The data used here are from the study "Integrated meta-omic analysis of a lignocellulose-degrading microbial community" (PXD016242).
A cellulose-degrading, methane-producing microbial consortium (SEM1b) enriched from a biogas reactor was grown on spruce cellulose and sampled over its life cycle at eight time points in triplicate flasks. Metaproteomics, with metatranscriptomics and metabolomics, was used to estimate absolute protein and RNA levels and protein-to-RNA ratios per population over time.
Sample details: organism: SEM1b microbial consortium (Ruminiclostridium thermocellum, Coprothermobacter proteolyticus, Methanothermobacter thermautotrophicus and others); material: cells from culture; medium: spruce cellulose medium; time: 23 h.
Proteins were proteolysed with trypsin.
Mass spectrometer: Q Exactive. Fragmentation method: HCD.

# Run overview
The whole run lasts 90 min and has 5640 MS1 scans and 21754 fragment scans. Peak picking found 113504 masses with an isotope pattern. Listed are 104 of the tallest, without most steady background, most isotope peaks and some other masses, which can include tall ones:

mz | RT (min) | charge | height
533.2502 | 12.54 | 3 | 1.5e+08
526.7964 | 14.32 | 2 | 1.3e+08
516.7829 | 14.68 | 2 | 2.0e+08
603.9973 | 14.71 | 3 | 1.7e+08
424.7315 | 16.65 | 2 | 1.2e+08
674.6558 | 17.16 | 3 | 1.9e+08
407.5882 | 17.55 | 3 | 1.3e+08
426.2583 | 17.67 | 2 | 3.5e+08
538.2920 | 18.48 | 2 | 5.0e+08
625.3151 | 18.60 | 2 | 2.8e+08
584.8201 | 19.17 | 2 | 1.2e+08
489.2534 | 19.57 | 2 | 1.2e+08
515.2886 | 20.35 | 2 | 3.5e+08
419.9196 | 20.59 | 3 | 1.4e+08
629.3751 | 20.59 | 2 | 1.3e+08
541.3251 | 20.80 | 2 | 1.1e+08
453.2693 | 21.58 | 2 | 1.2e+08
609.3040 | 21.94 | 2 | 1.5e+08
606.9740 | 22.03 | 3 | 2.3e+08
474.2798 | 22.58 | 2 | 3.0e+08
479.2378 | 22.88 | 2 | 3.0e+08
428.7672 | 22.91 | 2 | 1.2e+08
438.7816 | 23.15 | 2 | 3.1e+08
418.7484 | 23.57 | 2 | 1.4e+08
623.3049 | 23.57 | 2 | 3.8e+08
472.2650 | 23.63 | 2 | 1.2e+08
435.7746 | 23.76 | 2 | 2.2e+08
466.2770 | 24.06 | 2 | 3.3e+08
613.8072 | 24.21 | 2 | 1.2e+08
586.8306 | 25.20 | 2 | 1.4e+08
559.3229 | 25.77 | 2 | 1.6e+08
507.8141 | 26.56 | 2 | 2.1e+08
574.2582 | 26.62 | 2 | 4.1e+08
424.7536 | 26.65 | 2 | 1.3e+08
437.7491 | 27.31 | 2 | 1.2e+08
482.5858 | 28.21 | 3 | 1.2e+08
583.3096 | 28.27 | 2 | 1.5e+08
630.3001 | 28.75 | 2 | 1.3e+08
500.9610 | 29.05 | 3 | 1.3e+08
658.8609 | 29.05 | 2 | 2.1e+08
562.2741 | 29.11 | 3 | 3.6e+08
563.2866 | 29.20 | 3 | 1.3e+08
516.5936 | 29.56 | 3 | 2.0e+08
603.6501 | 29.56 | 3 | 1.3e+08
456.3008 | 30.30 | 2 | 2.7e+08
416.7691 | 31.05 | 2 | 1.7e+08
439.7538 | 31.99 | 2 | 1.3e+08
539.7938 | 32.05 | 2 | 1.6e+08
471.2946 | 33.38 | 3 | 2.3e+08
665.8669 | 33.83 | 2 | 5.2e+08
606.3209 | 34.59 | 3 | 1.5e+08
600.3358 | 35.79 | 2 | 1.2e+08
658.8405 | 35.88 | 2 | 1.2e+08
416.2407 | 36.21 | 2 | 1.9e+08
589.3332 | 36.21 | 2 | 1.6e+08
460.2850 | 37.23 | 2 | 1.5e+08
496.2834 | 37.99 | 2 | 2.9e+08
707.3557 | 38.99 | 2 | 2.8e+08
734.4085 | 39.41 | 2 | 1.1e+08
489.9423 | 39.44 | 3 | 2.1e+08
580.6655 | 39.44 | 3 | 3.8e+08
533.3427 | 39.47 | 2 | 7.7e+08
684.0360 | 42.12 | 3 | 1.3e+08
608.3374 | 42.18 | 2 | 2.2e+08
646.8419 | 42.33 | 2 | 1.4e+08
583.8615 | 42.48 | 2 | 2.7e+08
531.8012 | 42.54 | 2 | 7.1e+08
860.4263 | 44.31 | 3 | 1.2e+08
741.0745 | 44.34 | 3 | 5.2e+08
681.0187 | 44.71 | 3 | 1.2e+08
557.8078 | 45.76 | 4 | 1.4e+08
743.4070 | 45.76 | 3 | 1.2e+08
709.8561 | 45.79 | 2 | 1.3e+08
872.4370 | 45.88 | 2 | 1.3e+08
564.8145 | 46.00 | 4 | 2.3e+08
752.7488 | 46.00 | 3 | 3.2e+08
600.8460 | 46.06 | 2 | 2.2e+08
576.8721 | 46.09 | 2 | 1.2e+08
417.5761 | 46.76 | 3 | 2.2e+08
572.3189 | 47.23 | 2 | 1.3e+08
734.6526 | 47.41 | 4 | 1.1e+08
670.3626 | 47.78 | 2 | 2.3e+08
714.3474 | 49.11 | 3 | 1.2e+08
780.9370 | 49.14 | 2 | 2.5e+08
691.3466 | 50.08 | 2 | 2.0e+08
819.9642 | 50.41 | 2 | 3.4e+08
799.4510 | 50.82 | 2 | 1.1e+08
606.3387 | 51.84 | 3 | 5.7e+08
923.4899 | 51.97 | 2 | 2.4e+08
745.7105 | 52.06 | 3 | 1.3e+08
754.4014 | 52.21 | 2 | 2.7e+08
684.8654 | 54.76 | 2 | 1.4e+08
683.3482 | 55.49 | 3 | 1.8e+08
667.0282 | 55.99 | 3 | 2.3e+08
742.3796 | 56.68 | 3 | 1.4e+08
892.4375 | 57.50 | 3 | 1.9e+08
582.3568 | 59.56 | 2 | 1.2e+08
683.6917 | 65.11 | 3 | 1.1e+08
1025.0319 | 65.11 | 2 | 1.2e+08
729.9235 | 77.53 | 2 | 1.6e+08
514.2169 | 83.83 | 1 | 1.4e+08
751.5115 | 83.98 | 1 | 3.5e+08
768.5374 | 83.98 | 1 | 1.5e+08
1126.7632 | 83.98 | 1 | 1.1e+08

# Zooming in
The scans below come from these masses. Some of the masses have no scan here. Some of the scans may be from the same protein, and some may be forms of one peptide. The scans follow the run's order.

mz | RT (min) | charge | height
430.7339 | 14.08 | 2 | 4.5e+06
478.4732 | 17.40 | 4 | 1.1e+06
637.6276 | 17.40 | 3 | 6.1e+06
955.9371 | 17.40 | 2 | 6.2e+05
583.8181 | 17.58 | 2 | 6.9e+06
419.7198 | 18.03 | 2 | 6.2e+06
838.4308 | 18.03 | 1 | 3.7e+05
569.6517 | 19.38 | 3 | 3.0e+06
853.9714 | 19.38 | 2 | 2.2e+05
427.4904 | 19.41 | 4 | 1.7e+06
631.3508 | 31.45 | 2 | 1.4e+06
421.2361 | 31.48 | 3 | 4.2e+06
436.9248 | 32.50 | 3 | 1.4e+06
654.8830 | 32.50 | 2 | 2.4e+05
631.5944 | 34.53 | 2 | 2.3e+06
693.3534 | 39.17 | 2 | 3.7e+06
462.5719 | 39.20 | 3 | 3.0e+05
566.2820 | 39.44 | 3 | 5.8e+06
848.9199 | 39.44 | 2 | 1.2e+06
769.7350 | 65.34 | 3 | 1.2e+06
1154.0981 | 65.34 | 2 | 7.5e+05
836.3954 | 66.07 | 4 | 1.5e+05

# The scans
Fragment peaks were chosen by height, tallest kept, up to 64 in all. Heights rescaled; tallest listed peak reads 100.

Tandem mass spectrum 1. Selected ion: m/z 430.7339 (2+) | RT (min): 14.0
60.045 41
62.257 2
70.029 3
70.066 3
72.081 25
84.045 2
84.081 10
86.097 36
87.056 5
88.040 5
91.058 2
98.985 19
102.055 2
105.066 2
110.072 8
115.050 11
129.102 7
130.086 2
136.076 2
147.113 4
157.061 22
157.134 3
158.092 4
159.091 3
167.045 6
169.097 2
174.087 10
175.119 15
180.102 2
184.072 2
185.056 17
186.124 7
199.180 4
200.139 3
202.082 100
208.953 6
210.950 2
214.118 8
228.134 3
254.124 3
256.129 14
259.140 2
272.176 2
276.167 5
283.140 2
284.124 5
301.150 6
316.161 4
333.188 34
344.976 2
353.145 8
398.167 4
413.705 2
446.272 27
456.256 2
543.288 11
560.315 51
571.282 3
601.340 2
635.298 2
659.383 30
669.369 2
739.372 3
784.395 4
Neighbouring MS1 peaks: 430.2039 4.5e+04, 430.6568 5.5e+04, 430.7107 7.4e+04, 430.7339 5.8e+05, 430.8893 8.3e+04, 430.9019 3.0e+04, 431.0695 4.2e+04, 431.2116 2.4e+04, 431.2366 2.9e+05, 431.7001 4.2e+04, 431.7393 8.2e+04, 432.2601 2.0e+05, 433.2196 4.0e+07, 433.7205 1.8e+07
First choice: SNVNLGTR, 0.99
Ion assignments: {"a1": 60.045, "imm. V": 72.081, "imm. L/I": 86.097, "imm. N": 87.056, "y1-NH3": 158.092, "a2": 174.087, "y1": 175.119, "b2-H2O": 184.072, "b2-NH3": 185.056, "internal-NV-CO": 186.124, "internal-NL-CO": 200.139, "b2": 202.082, "internal-NV": 214.118, "internal-NL": 228.134, "y2-NH3": 259.140, "y2": 276.167, "b3-H2O": 283.140, "b3-NH3": 284.124, "b3": 301.150, "y3-NH3": 316.161, "y3": 333.188, "b4-NH3": 398.167, "y4": 446.272, "y5-NH3": 543.288, "y5": 560.315, "y6": 659.383}

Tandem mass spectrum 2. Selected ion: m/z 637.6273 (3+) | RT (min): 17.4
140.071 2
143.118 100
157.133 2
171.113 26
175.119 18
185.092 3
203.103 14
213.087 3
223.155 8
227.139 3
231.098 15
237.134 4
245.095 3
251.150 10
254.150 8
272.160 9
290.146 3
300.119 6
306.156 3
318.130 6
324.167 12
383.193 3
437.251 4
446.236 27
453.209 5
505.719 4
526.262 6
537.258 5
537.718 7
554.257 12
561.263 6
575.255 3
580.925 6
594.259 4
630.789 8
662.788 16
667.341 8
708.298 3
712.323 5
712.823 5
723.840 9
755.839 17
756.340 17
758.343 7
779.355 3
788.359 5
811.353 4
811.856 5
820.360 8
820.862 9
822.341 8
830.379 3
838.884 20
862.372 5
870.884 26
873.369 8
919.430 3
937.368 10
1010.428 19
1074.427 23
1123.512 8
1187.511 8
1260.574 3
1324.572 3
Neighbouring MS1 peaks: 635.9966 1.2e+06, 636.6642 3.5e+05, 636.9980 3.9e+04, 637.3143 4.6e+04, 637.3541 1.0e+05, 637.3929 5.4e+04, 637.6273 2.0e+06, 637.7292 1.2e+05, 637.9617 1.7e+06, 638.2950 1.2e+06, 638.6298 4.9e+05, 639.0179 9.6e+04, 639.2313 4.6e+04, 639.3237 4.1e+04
First choice: GITESVHIHDNM(ox)DGVDR, 0.99
Ion assignments: {"a2": 143.118, "b2": 171.113, "y1": 175.119, "internal-TE-CO": 203.103, "internal-TE-H2O": 213.087, "internal-HI-CO": 223.155, "internal-TE": 231.098, "internal-VH": 237.134, "internal-HI": 251.150, "b3-H2O": 254.150, "b3": 272.160, "y2": 290.146, "internal-TES-H2O": 300.119, "internal-SVH-H2O": 306.156, "internal-TES": 318.130, "internal-SVH": 324.167, "b4-H2O": 383.193, "internal-SVHI": 437.251, "y4": 446.236, "internal-ESVH": 453.209, "y9-CH4SO++": 505.719, "y9++": 537.718, "y5": 561.263, "y15+++": 580.925, "y10++": 594.259, "y11-CH4SO++": 630.789, "y11++": 662.788, "y6": 708.298, "y12++": 712.323, "y12++ M+1": 712.823, "y13-CH4SO++": 723.840, "y13++": 755.839, "y13++ M+1": 756.340, "y7-CH4SO": 758.343, "y14-CH4SO++": 788.359, "y14++": 820.360, "y14++ M+1": 820.862, "y7": 822.341, "y15-CH4SO++": 838.884, "y15-NH3++": 862.372, "y15++": 870.884, "y8-CH4SO": 873.369, "y8": 937.368, "y9-CH4SO": 1010.428, "y9": 1074.427, "y10-CH4SO": 1123.512, "y10": 1187.511, "y11-CH4SO": 1260.574, "y11": 1324.572}

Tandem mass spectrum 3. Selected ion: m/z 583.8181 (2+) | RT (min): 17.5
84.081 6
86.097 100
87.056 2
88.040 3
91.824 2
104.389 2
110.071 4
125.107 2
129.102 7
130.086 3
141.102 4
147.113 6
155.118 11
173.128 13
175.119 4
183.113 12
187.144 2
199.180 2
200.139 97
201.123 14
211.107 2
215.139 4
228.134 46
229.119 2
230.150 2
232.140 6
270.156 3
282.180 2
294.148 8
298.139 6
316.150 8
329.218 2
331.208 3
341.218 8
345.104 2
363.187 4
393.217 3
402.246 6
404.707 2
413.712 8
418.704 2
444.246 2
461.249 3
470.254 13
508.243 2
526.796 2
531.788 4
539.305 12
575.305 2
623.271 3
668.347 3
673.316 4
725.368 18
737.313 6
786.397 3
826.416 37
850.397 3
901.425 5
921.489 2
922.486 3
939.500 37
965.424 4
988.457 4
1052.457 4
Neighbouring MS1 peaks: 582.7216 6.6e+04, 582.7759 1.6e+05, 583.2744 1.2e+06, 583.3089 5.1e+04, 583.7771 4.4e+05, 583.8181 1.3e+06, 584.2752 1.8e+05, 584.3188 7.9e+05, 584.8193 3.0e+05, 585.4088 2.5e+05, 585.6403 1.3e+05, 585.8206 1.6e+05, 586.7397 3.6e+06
First choice: NILTGEHAVGR, 0.99
Ion assignments: {"imm. L/I": 86.097, "a1": 87.056, "imm. H": 110.071, "y1": 175.119, "internal-LT-CO": 187.144, "a2": 200.139, "b2-NH3": 211.107, "internal-LT": 215.139, "b2": 228.134, "y2": 232.140, "y5++": 270.156, "y3": 331.208, "b3": 341.218, "y7++": 363.187, "y4": 402.246, "y8-H2O++": 404.707, "y8++": 413.712, "y9-H2O++": 461.249, "y9++": 470.254, "y10++": 526.796, "y5": 539.305, "precursor-NH3++": 575.305, "y6": 668.347, "y7": 725.368, "y8": 826.416, "y9-H2O": 921.489, "y9": 939.500}

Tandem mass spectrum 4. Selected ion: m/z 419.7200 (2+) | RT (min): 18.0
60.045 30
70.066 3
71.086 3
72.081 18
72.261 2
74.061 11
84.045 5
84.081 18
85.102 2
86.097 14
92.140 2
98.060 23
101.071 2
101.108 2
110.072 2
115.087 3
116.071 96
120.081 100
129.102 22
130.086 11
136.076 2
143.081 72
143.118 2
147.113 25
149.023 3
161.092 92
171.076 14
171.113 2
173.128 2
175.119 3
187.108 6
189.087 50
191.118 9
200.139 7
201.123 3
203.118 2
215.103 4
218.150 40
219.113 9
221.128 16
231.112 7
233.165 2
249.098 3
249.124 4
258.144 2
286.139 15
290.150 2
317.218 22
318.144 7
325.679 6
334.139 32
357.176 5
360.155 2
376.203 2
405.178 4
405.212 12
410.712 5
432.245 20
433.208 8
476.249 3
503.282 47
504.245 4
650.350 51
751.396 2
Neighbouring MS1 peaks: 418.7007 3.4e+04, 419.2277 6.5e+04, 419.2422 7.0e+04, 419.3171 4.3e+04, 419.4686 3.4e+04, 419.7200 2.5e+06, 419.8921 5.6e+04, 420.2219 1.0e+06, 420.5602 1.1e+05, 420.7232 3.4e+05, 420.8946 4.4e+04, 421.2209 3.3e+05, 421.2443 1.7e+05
First choice: STFADVAK, 0.99
Ion assignments: {"a1": 60.045, "imm. V": 72.081, "imm. T": 74.061, "imm. K-NH3": 84.081, "imm. K": 101.108, "imm. F": 120.081, "y1-H2O": 129.102, "y1-NH3": 130.086, "internal-VA-CO": 143.118, "y1": 147.113, "a2": 161.092, "b2-H2O": 171.076, "internal-VA": 171.113, "internal-DV-CO": 187.108, "b2": 189.087, "internal-FA-CO": 191.118, "y2-H2O": 200.139, "y2-NH3": 201.123, "internal-DV": 215.103, "y2": 218.150, "internal-FA": 219.113, "internal-TF-CO": 221.128, "internal-TF-H2O": 231.112, "internal-TF": 249.124, "internal-ADV": 286.139, "y3": 317.218, "b3-H2O": 318.144, "y6++": 325.679, "internal-FAD": 334.139, "internal-ADVA": 357.176, "y7++": 376.203, "precursor-H2O++": 410.712, "y4": 432.245, "internal-FADV": 433.208, "y5": 503.282, "y6": 650.350, "y7": 751.396}

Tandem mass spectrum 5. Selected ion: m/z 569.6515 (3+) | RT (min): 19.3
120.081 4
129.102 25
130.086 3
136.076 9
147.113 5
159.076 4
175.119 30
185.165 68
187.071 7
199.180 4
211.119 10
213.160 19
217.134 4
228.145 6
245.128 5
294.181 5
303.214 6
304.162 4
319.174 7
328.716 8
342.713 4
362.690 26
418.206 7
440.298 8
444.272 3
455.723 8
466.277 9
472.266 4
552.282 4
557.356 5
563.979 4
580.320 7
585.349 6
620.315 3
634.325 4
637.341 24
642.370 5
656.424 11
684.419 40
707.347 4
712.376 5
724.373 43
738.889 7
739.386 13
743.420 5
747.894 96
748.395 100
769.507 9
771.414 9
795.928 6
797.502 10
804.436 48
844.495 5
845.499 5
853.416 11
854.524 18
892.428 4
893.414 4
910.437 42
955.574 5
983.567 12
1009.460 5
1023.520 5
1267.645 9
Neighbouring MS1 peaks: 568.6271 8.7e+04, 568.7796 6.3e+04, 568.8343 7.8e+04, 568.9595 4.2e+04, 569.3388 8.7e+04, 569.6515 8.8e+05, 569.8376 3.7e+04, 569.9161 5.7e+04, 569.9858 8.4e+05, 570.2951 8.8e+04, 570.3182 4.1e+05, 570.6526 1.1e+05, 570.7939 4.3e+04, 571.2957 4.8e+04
First choice: VIARPFIGESGNYKR, 0.99
Ion assignments: {"imm. F": 120.081, "imm. Y": 136.076, "internal-GE-CO": 159.076, "y1": 175.119, "a2": 185.165, "internal-GE": 187.071, "b2": 213.160, "internal-PF-CO": 217.134, "internal-AR": 228.145, "internal-PF": 245.128, "y2": 303.214, "y5++": 319.174, "b6++": 342.713, "y6++": 362.690, "y7-H2O++": 418.206, "b4": 440.298, "y8++": 455.723, "y3": 466.277, "internal-ARPF": 472.266, "precursor-NH3+++": 563.979, "y4": 580.320, "y5-NH3": 620.315, "y11++": 634.325, "y5": 637.341, "a6": 656.424, "b6": 684.419, "y6-NH3": 707.347, "y12++": 712.376, "y6": 724.373, "y13-H2O++": 738.889, "y13-NH3++": 739.386, "y13++": 747.894, "y13++ M+1": 748.395, "a7": 769.507, "y14-NH3++": 795.928, "b7": 797.502, "y14++": 804.436, "y7": 853.416, "b8": 854.524, "y8-H2O": 892.428, "y8-NH3": 893.414, "y8": 910.437, "a9": 955.574, "b9": 983.567, "y9": 1023.520, "y11": 1267.645}

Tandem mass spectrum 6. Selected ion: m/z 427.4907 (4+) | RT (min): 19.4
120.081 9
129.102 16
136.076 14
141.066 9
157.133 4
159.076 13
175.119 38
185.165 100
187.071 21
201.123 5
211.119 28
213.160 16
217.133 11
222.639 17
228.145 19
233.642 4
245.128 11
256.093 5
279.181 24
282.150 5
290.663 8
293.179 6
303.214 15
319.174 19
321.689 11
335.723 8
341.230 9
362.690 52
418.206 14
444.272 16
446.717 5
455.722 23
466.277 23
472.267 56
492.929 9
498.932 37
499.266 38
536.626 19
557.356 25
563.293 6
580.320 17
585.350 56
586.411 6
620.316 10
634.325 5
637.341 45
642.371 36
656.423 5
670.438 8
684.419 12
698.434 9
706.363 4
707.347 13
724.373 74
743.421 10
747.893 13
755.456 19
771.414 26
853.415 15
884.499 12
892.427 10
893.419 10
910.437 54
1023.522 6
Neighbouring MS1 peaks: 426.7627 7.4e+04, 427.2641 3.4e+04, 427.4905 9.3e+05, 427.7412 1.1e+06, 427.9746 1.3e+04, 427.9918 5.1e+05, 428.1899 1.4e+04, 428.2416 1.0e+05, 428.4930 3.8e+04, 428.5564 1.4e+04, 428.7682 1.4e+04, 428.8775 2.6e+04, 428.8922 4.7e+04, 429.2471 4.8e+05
The same neutral mass as scan 5, in a different charge state and at about the same time. Recurring here: that scan's y6, y6++, y7, y8, y8++, y9, y11++ and y13++.
First choice: VIARPFIGESGNYKR, 0.99
Ion assignments: {"imm. F": 120.081, "imm. Y": 136.076, "internal-GE-CO": 159.076, "y1": 175.119, "a2": 185.165, "internal-GE": 187.071, "b2": 213.160, "internal-PF-CO": 217.133, "internal-AR": 228.145, "y3++": 233.642, "internal-PF": 245.128, "y4-NH3++": 282.150, "y4++": 290.663, "y2": 303.214, "y5++": 319.174, "internal-IAR": 341.230, "y6++": 362.690, "y7-H2O++": 418.206, "y8-H2O++": 446.717, "y8++": 455.722, "y3": 466.277, "internal-ARPF": 472.267, "y13+++": 498.932, "y13+++ M+1": 499.266, "y14+++": 536.626, "y4-NH3": 563.293, "y4": 580.320, "y5-NH3": 620.316, "y11++": 634.325, "y5": 637.341, "a6": 656.423, "b6": 684.419, "y6-H2O": 706.363, "y6-NH3": 707.347, "y6": 724.373, "y13++": 747.893, "y7": 853.415, "y8-H2O": 892.427, "y8-NH3": 893.419, "y8": 910.437, "y9": 1023.522}

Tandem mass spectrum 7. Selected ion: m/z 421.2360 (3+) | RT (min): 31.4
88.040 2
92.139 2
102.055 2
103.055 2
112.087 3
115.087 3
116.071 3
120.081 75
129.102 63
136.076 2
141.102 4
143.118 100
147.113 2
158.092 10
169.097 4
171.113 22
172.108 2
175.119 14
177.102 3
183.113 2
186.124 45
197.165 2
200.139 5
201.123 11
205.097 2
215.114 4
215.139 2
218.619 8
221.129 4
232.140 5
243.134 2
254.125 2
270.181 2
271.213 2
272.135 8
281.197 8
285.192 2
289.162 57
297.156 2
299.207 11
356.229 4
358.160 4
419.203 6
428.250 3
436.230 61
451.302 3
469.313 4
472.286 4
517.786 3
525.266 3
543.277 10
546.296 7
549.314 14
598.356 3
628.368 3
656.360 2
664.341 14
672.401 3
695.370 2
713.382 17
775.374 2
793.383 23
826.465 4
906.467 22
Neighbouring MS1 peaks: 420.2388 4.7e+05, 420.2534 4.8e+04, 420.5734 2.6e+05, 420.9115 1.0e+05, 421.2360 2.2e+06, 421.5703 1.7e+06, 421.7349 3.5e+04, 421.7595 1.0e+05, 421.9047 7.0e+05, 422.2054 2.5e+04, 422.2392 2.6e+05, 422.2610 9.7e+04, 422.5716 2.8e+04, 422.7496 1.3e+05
First choice: AVGKIEDIFGGR, 0.99
Ion assignments: {"imm. D": 88.040, "imm. E": 102.055, "imm. R-NH3": 112.087, "imm. F": 120.081, "a2": 143.118, "y1-NH3": 158.092, "b2": 171.113, "y1": 175.119, "internal-FG-CO": 177.102, "internal-GK": 186.124, "a3": 200.139, "internal-FG": 205.097, "y2-NH3": 215.114, "internal-IE-CO": 215.139, "y4++": 218.619, "y2": 232.140, "internal-IE": 243.134, "y3-NH3": 272.135, "internal-VGK": 285.192, "y3": 289.162, "internal-GKI": 299.207, "b4": 356.229, "internal-IED": 358.160, "y4-NH3": 419.203, "internal-GKIE": 428.250, "y4": 436.230, "b5-H2O": 451.302, "b5": 469.313, "y9++": 517.786, "y10++": 546.296, "y5": 549.314, "b6": 598.356, "y6": 664.341, "b7-H2O": 695.370, "b7": 713.382, "y7-H2O": 775.374, "y7": 793.383, "b8": 826.465, "y8": 906.467}

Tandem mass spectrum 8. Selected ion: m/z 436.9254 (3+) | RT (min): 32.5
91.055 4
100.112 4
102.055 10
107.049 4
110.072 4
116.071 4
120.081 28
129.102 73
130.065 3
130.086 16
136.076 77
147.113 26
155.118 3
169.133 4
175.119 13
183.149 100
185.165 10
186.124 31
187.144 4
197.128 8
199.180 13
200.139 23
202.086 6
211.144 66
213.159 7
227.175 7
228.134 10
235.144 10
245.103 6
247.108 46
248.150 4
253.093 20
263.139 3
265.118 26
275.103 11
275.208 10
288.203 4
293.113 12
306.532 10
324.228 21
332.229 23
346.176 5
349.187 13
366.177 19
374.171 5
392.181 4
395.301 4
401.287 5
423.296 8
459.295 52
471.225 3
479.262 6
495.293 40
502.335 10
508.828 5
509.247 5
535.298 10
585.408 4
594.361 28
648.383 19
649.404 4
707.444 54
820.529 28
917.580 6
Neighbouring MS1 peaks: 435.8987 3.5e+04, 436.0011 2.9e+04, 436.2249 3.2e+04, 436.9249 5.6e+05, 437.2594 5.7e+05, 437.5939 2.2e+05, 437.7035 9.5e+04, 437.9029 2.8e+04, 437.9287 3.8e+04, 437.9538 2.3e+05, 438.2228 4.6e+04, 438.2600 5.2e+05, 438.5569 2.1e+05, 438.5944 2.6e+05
First choice: EYVPLLVYGKK, 0.99
Ion assignments: {"a1": 102.055, "y1-H2O": 129.102, "y1-NH3": 130.086, "imm. Y": 136.076, "y1": 147.113, "y4++": 248.150, "a2": 265.118, "b2-H2O": 275.103, "y2": 275.208, "b2": 293.113, "y8+++": 306.532, "internal-PLL": 324.228, "y3": 332.229, "internal-YGK": 349.187, "b3-H2O": 374.171, "b3": 392.181, "internal-VPLL": 423.296, "y8++": 459.295, "b4-H2O": 471.225, "y4": 495.293, "y9++": 508.828, "y5": 594.361, "y6": 707.444, "y7": 820.529, "y8": 917.580}

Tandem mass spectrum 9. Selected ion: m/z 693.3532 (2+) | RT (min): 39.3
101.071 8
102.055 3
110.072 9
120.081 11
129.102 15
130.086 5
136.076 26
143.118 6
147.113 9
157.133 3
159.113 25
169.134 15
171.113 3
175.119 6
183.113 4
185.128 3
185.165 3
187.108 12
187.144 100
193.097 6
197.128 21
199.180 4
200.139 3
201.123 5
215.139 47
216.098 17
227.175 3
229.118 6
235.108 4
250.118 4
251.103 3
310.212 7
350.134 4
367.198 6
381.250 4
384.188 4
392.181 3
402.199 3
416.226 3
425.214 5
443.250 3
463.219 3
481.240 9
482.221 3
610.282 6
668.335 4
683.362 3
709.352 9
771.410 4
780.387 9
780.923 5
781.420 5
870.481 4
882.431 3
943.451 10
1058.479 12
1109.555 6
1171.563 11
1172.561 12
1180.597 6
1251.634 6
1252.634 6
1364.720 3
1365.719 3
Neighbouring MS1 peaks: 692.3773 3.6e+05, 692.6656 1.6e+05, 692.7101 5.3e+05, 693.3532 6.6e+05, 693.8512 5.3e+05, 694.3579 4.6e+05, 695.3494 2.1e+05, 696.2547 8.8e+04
First choice: TLLDYAVENGYK, 0.99
Ion assignments: {"imm. E": 102.055, "y1-H2O": 129.102, "y1-NH3": 130.086, "imm. Y": 136.076, "internal-AV-CO": 143.118, "y1": 147.113, "internal-AV": 171.113, "a2": 187.144, "b2-H2O": 197.128, "internal-LL-CO": 199.180, "internal-LD-CO": 201.123, "b2": 215.139, "internal-LL": 227.175, "internal-LD": 229.118, "internal-YA": 235.108, "b3-H2O": 310.212, "internal-DYA": 350.134, "y3": 367.198, "internal-LDY": 392.181, "b4": 443.250, "internal-LDYA": 463.219, "y4": 481.240, "y5": 610.282, "y6": 709.352, "y7": 780.387, "y8": 943.451, "y9": 1058.479, "y10": 1171.563, "y10 M+1": 1172.561}
Likely co-fragmented peptide: SVTNIPVIAAGGIVDKDSYR (3+), giving y1 175.119, b2 187.108, b4 402.199, y3 425.214, y5 668.335, y7 882.431, y10 1109.555, y11 1180.597, y12 1251.634, y13 1364.720

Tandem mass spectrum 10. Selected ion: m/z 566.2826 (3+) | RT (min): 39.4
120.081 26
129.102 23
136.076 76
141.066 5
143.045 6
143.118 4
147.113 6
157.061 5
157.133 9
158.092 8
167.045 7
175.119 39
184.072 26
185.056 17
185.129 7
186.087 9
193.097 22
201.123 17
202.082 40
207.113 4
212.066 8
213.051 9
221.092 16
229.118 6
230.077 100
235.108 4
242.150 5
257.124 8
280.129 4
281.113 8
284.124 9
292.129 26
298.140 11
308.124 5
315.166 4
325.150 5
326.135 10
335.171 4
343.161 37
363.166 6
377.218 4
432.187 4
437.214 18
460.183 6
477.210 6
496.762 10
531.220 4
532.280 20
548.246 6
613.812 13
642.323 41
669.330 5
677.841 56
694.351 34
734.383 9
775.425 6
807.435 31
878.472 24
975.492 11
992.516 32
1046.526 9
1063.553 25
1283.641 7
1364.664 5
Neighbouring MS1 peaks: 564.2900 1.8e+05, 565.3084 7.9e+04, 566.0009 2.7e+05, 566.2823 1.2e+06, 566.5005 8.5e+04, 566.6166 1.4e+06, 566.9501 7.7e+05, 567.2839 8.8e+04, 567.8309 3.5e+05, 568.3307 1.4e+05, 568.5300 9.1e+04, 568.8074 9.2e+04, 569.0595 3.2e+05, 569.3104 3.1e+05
First choice: NDIAGYANALKEFDR, 0.99
Ion assignments: {"imm. F": 120.081, "imm. Y": 136.076, "internal-IA-CO": 157.133, "y1-NH3": 158.092, "y1": 175.119, "internal-IA": 185.129, "internal-AN": 186.087, "internal-GY-CO": 193.097, "internal-DI-CO": 201.123, "a2": 202.082, "internal-YA-CO": 207.113, "b2-H2O": 212.066, "b2-NH3": 213.051, "internal-GY": 221.092, "internal-DI": 229.118, "b2": 230.077, "internal-YA": 235.108, "internal-IAG": 242.150, "internal-ANA": 257.124, "internal-AGY": 292.129, "a3": 315.166, "b3-H2O": 325.150, "b3-NH3": 326.135, "b3": 343.161, "internal-AGYA": 363.166, "y3": 437.214, "y8++": 496.762, "y9++": 532.280, "y4-H2O": 548.246, "y10++": 613.812, "y11++": 642.323, "y12-NH3++": 669.330, "y12++": 677.841, "y5": 694.351, "y13++": 734.383, "y6": 807.435, "y7": 878.472, "y8-NH3": 975.492, "y8": 992.516, "y9-NH3": 1046.526, "y9": 1063.553, "y11": 1283.641}

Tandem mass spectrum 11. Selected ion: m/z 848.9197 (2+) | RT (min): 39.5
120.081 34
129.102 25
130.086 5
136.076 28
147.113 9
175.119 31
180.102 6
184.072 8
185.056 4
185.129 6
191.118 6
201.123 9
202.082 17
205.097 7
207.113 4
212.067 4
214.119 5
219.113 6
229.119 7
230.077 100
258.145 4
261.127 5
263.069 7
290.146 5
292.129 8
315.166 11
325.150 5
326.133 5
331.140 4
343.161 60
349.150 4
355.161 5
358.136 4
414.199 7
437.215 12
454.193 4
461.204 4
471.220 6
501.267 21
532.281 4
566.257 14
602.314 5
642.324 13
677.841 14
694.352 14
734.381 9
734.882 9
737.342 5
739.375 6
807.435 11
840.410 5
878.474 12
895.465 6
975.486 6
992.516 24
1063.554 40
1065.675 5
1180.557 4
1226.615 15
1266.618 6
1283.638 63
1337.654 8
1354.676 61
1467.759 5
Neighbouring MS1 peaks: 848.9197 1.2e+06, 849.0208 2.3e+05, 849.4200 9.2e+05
Same neutral mass as scan 10, in a different charge state and at about the same time. Shared peaks include that scan's y7, y8, y9, y9++, y11, y11++, y12++ and y13++.
First choice: NDIAGYANALKEFDR, 0.99
Ion assignments: {"imm. F": 120.081, "imm. Y": 136.076, "y1": 175.119, "internal-IA": 185.129, "internal-DI-CO": 201.123, "a2": 202.082, "b2-H2O": 212.067, "internal-DI": 229.119, "b2": 230.077, "internal-KE": 258.145, "y2": 290.146, "internal-AGY": 292.129, "a3": 315.166, "b3-H2O": 325.150, "b3-NH3": 326.133, "b3": 343.161, "internal-YAN": 349.150, "b4": 414.199, "y3": 437.215, "b5-NH3": 454.193, "b5": 471.220, "y9++": 532.281, "y4": 566.257, "y11++": 642.324, "y12++": 677.841, "y5": 694.352, "y13++": 734.381, "y13++ M+1": 734.882, "y6": 807.435, "precursor-NH3++": 840.410, "y7": 878.474, "y8-NH3": 975.486, "y8": 992.516, "y9": 1063.554, "y10": 1226.615, "y11-NH3": 1266.618, "y11": 1283.638, "y12-NH3": 1337.654, "y12": 1354.676, "y13": 1467.759}

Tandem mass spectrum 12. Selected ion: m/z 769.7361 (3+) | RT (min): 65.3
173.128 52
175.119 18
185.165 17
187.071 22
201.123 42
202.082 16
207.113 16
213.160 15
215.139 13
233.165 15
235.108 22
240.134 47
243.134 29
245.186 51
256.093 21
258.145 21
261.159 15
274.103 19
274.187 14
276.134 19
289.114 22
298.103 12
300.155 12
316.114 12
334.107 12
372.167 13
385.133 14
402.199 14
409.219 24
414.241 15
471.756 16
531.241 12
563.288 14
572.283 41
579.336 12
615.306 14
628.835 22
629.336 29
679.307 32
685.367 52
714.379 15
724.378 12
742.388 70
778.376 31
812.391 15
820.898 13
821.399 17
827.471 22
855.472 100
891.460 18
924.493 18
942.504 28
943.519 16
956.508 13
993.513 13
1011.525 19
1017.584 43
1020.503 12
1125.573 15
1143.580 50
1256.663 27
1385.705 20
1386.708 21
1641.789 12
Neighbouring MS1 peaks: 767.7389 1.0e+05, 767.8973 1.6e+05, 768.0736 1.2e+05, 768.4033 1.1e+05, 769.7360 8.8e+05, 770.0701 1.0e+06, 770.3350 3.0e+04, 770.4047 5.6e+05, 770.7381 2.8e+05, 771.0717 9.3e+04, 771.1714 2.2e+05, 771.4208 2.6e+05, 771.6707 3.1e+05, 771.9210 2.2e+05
First choice: TVAHYLGISSNLEGESFLGSIL, 0.99
Ion assignments: {"a2": 173.128, "internal-EG": 187.071, "b2": 201.123, "internal-SN": 202.082, "internal-SF-CO": 207.113, "internal-LE-CO": 215.139, "internal-FL-CO": 233.165, "internal-SF": 235.108, "internal-GIS-H2O": 240.134, "internal-LE": 243.134, "y2": 245.186, "internal-GES-H2O": 256.093, "internal-GIS": 258.145, "internal-FL": 261.159, "internal-GES": 274.103, "internal-SSN": 289.114, "internal-EGE-H2O": 298.103, "internal-LEG": 300.155, "internal-EGE": 316.114, "internal-AHY": 372.167, "internal-ISSN": 402.199, "b4": 409.219, "b9++": 471.756, "b11-H2O++": 563.288, "b5": 572.283, "b12++": 628.835, "b12++ M+1": 629.336, "b6": 685.367, "b7-H2O": 724.378, "b7": 742.388, "b16-H2O++": 820.898, "b16-NH3++": 821.399, "b8": 855.472, "b9-H2O": 924.493, "b9": 942.504, "b10-H2O": 1011.525, "b11-H2O": 1125.573, "b11": 1143.580, "b12": 1256.663, "b13": 1385.705, "b13 M+1": 1386.708, "b16-NH3": 1641.789}

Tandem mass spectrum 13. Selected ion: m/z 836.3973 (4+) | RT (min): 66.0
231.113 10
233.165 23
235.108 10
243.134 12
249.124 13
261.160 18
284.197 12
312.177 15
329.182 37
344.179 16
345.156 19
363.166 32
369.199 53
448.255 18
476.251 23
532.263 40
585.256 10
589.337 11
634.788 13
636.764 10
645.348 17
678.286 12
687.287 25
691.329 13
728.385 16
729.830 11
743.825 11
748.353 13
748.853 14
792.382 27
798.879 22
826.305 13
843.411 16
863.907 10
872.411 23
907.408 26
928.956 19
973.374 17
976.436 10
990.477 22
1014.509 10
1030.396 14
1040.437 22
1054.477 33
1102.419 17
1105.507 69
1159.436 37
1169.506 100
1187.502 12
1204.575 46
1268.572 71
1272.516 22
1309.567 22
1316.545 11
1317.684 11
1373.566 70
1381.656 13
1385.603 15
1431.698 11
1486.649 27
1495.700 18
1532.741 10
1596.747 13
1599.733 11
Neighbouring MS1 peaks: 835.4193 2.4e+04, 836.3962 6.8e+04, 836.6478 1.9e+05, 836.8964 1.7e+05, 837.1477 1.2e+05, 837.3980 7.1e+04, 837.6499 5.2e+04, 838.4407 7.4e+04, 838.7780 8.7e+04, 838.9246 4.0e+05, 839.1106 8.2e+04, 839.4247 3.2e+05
First choice: TLEYM(ox)RDDFEGILFTNLVDFDM(ox)LYGHR, 0.99
Ion assignments: {"internal-FT-H2O": 231.113, "internal-LF-CO": 233.165, "internal-LE": 243.134, "internal-FT": 249.124, "internal-LF": 261.160, "internal-GIL": 284.197, "y2": 312.177, "internal-TNL": 329.182, "b3": 344.179, "internal-FTN-H2O": 345.156, "internal-FTN": 363.166, "y3": 369.199, "internal-LFTN": 476.251, "y4": 532.263, "y9++": 585.256, "y10++": 634.788, "y5": 645.348, "b11-H2O++": 678.286, "b11++": 687.287, "y11++": 691.329, "y6-CH4SO": 728.385, "b12++": 743.825, "y12++": 748.353, "y12++ M+1": 748.853, "y6": 792.382, "y13++": 798.879, "y7-CH4SO": 843.411, "y14++": 872.411, "y7": 907.408, "y15++": 928.956, "b8-CH4SO": 976.436, "y8-CH4SO": 990.477, "b8": 1040.437, "y8": 1054.477, "y9-CH4SO": 1105.507, "y9": 1169.506, "b9": 1187.502, "y10-CH4SO": 1204.575, "y10": 1268.572, "b11-CH4SO": 1309.567, "b10": 1316.545, "b11": 1373.566, "y11": 1381.656, "y12-CH4SO": 1431.698, "b12": 1486.649, "y12": 1495.700, "y13-CH4SO": 1532.741, "y13": 1596.747, "b13": 1599.733}

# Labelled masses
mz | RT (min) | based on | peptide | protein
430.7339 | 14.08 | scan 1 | SNVNLGTR | deoB
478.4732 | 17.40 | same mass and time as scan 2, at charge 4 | GITESVHIHDNM(ox)DGVDR | deoB
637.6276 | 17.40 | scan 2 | GITESVHIHDNM(ox)DGVDR | deoB
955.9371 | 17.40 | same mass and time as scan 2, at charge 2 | GITESVHIHDNM(ox)DGVDR | deoB
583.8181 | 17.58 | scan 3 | NILTGEHAVGR | deoB
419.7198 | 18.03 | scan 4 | STFADVAK | deoB
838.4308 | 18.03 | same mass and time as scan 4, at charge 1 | STFADVAK | deoB
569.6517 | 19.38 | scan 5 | VIARPFIGESGNYKR | deoB
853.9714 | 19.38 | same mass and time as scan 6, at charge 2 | VIARPFIGESGNYKR | deoB
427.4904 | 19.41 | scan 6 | VIARPFIGESGNYKR | deoB
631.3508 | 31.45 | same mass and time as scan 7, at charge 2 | AVGKIEDIFGGR | deoB
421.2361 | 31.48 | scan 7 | AVGKIEDIFGGR | deoB
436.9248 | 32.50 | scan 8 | EYVPLLVYGKK | deoB
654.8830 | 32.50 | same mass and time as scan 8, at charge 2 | EYVPLLVYGKK | deoB
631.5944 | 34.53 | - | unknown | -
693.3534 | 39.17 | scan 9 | TLLDYAVENGYK | deoB
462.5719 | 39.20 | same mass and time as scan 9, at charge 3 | TLLDYAVENGYK | deoB
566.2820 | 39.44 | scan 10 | NDIAGYANALKEFDR | deoB
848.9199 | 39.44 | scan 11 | NDIAGYANALKEFDR | deoB
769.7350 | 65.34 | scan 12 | TVAHYLGISSNLEGESFLGSIL | deoB
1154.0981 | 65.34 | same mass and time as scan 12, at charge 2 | TVAHYLGISSNLEGESFLGSIL | deoB
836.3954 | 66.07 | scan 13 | TLEYM(ox)RDDFEGILFTNLVDFDM(ox)LYGHR | deoB

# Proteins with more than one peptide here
- Scans 1, 2, 3, 4, 5, 6, 7, 8, 9, 10, 11, 12 and 13: 11 peptides of Phosphopentomutase (deoB, A3DD83, Acetivibrio thermocellus). These scans cover residues 179-204, 219-230, 233-303, 338-348 and 351-388 of its 388 residues.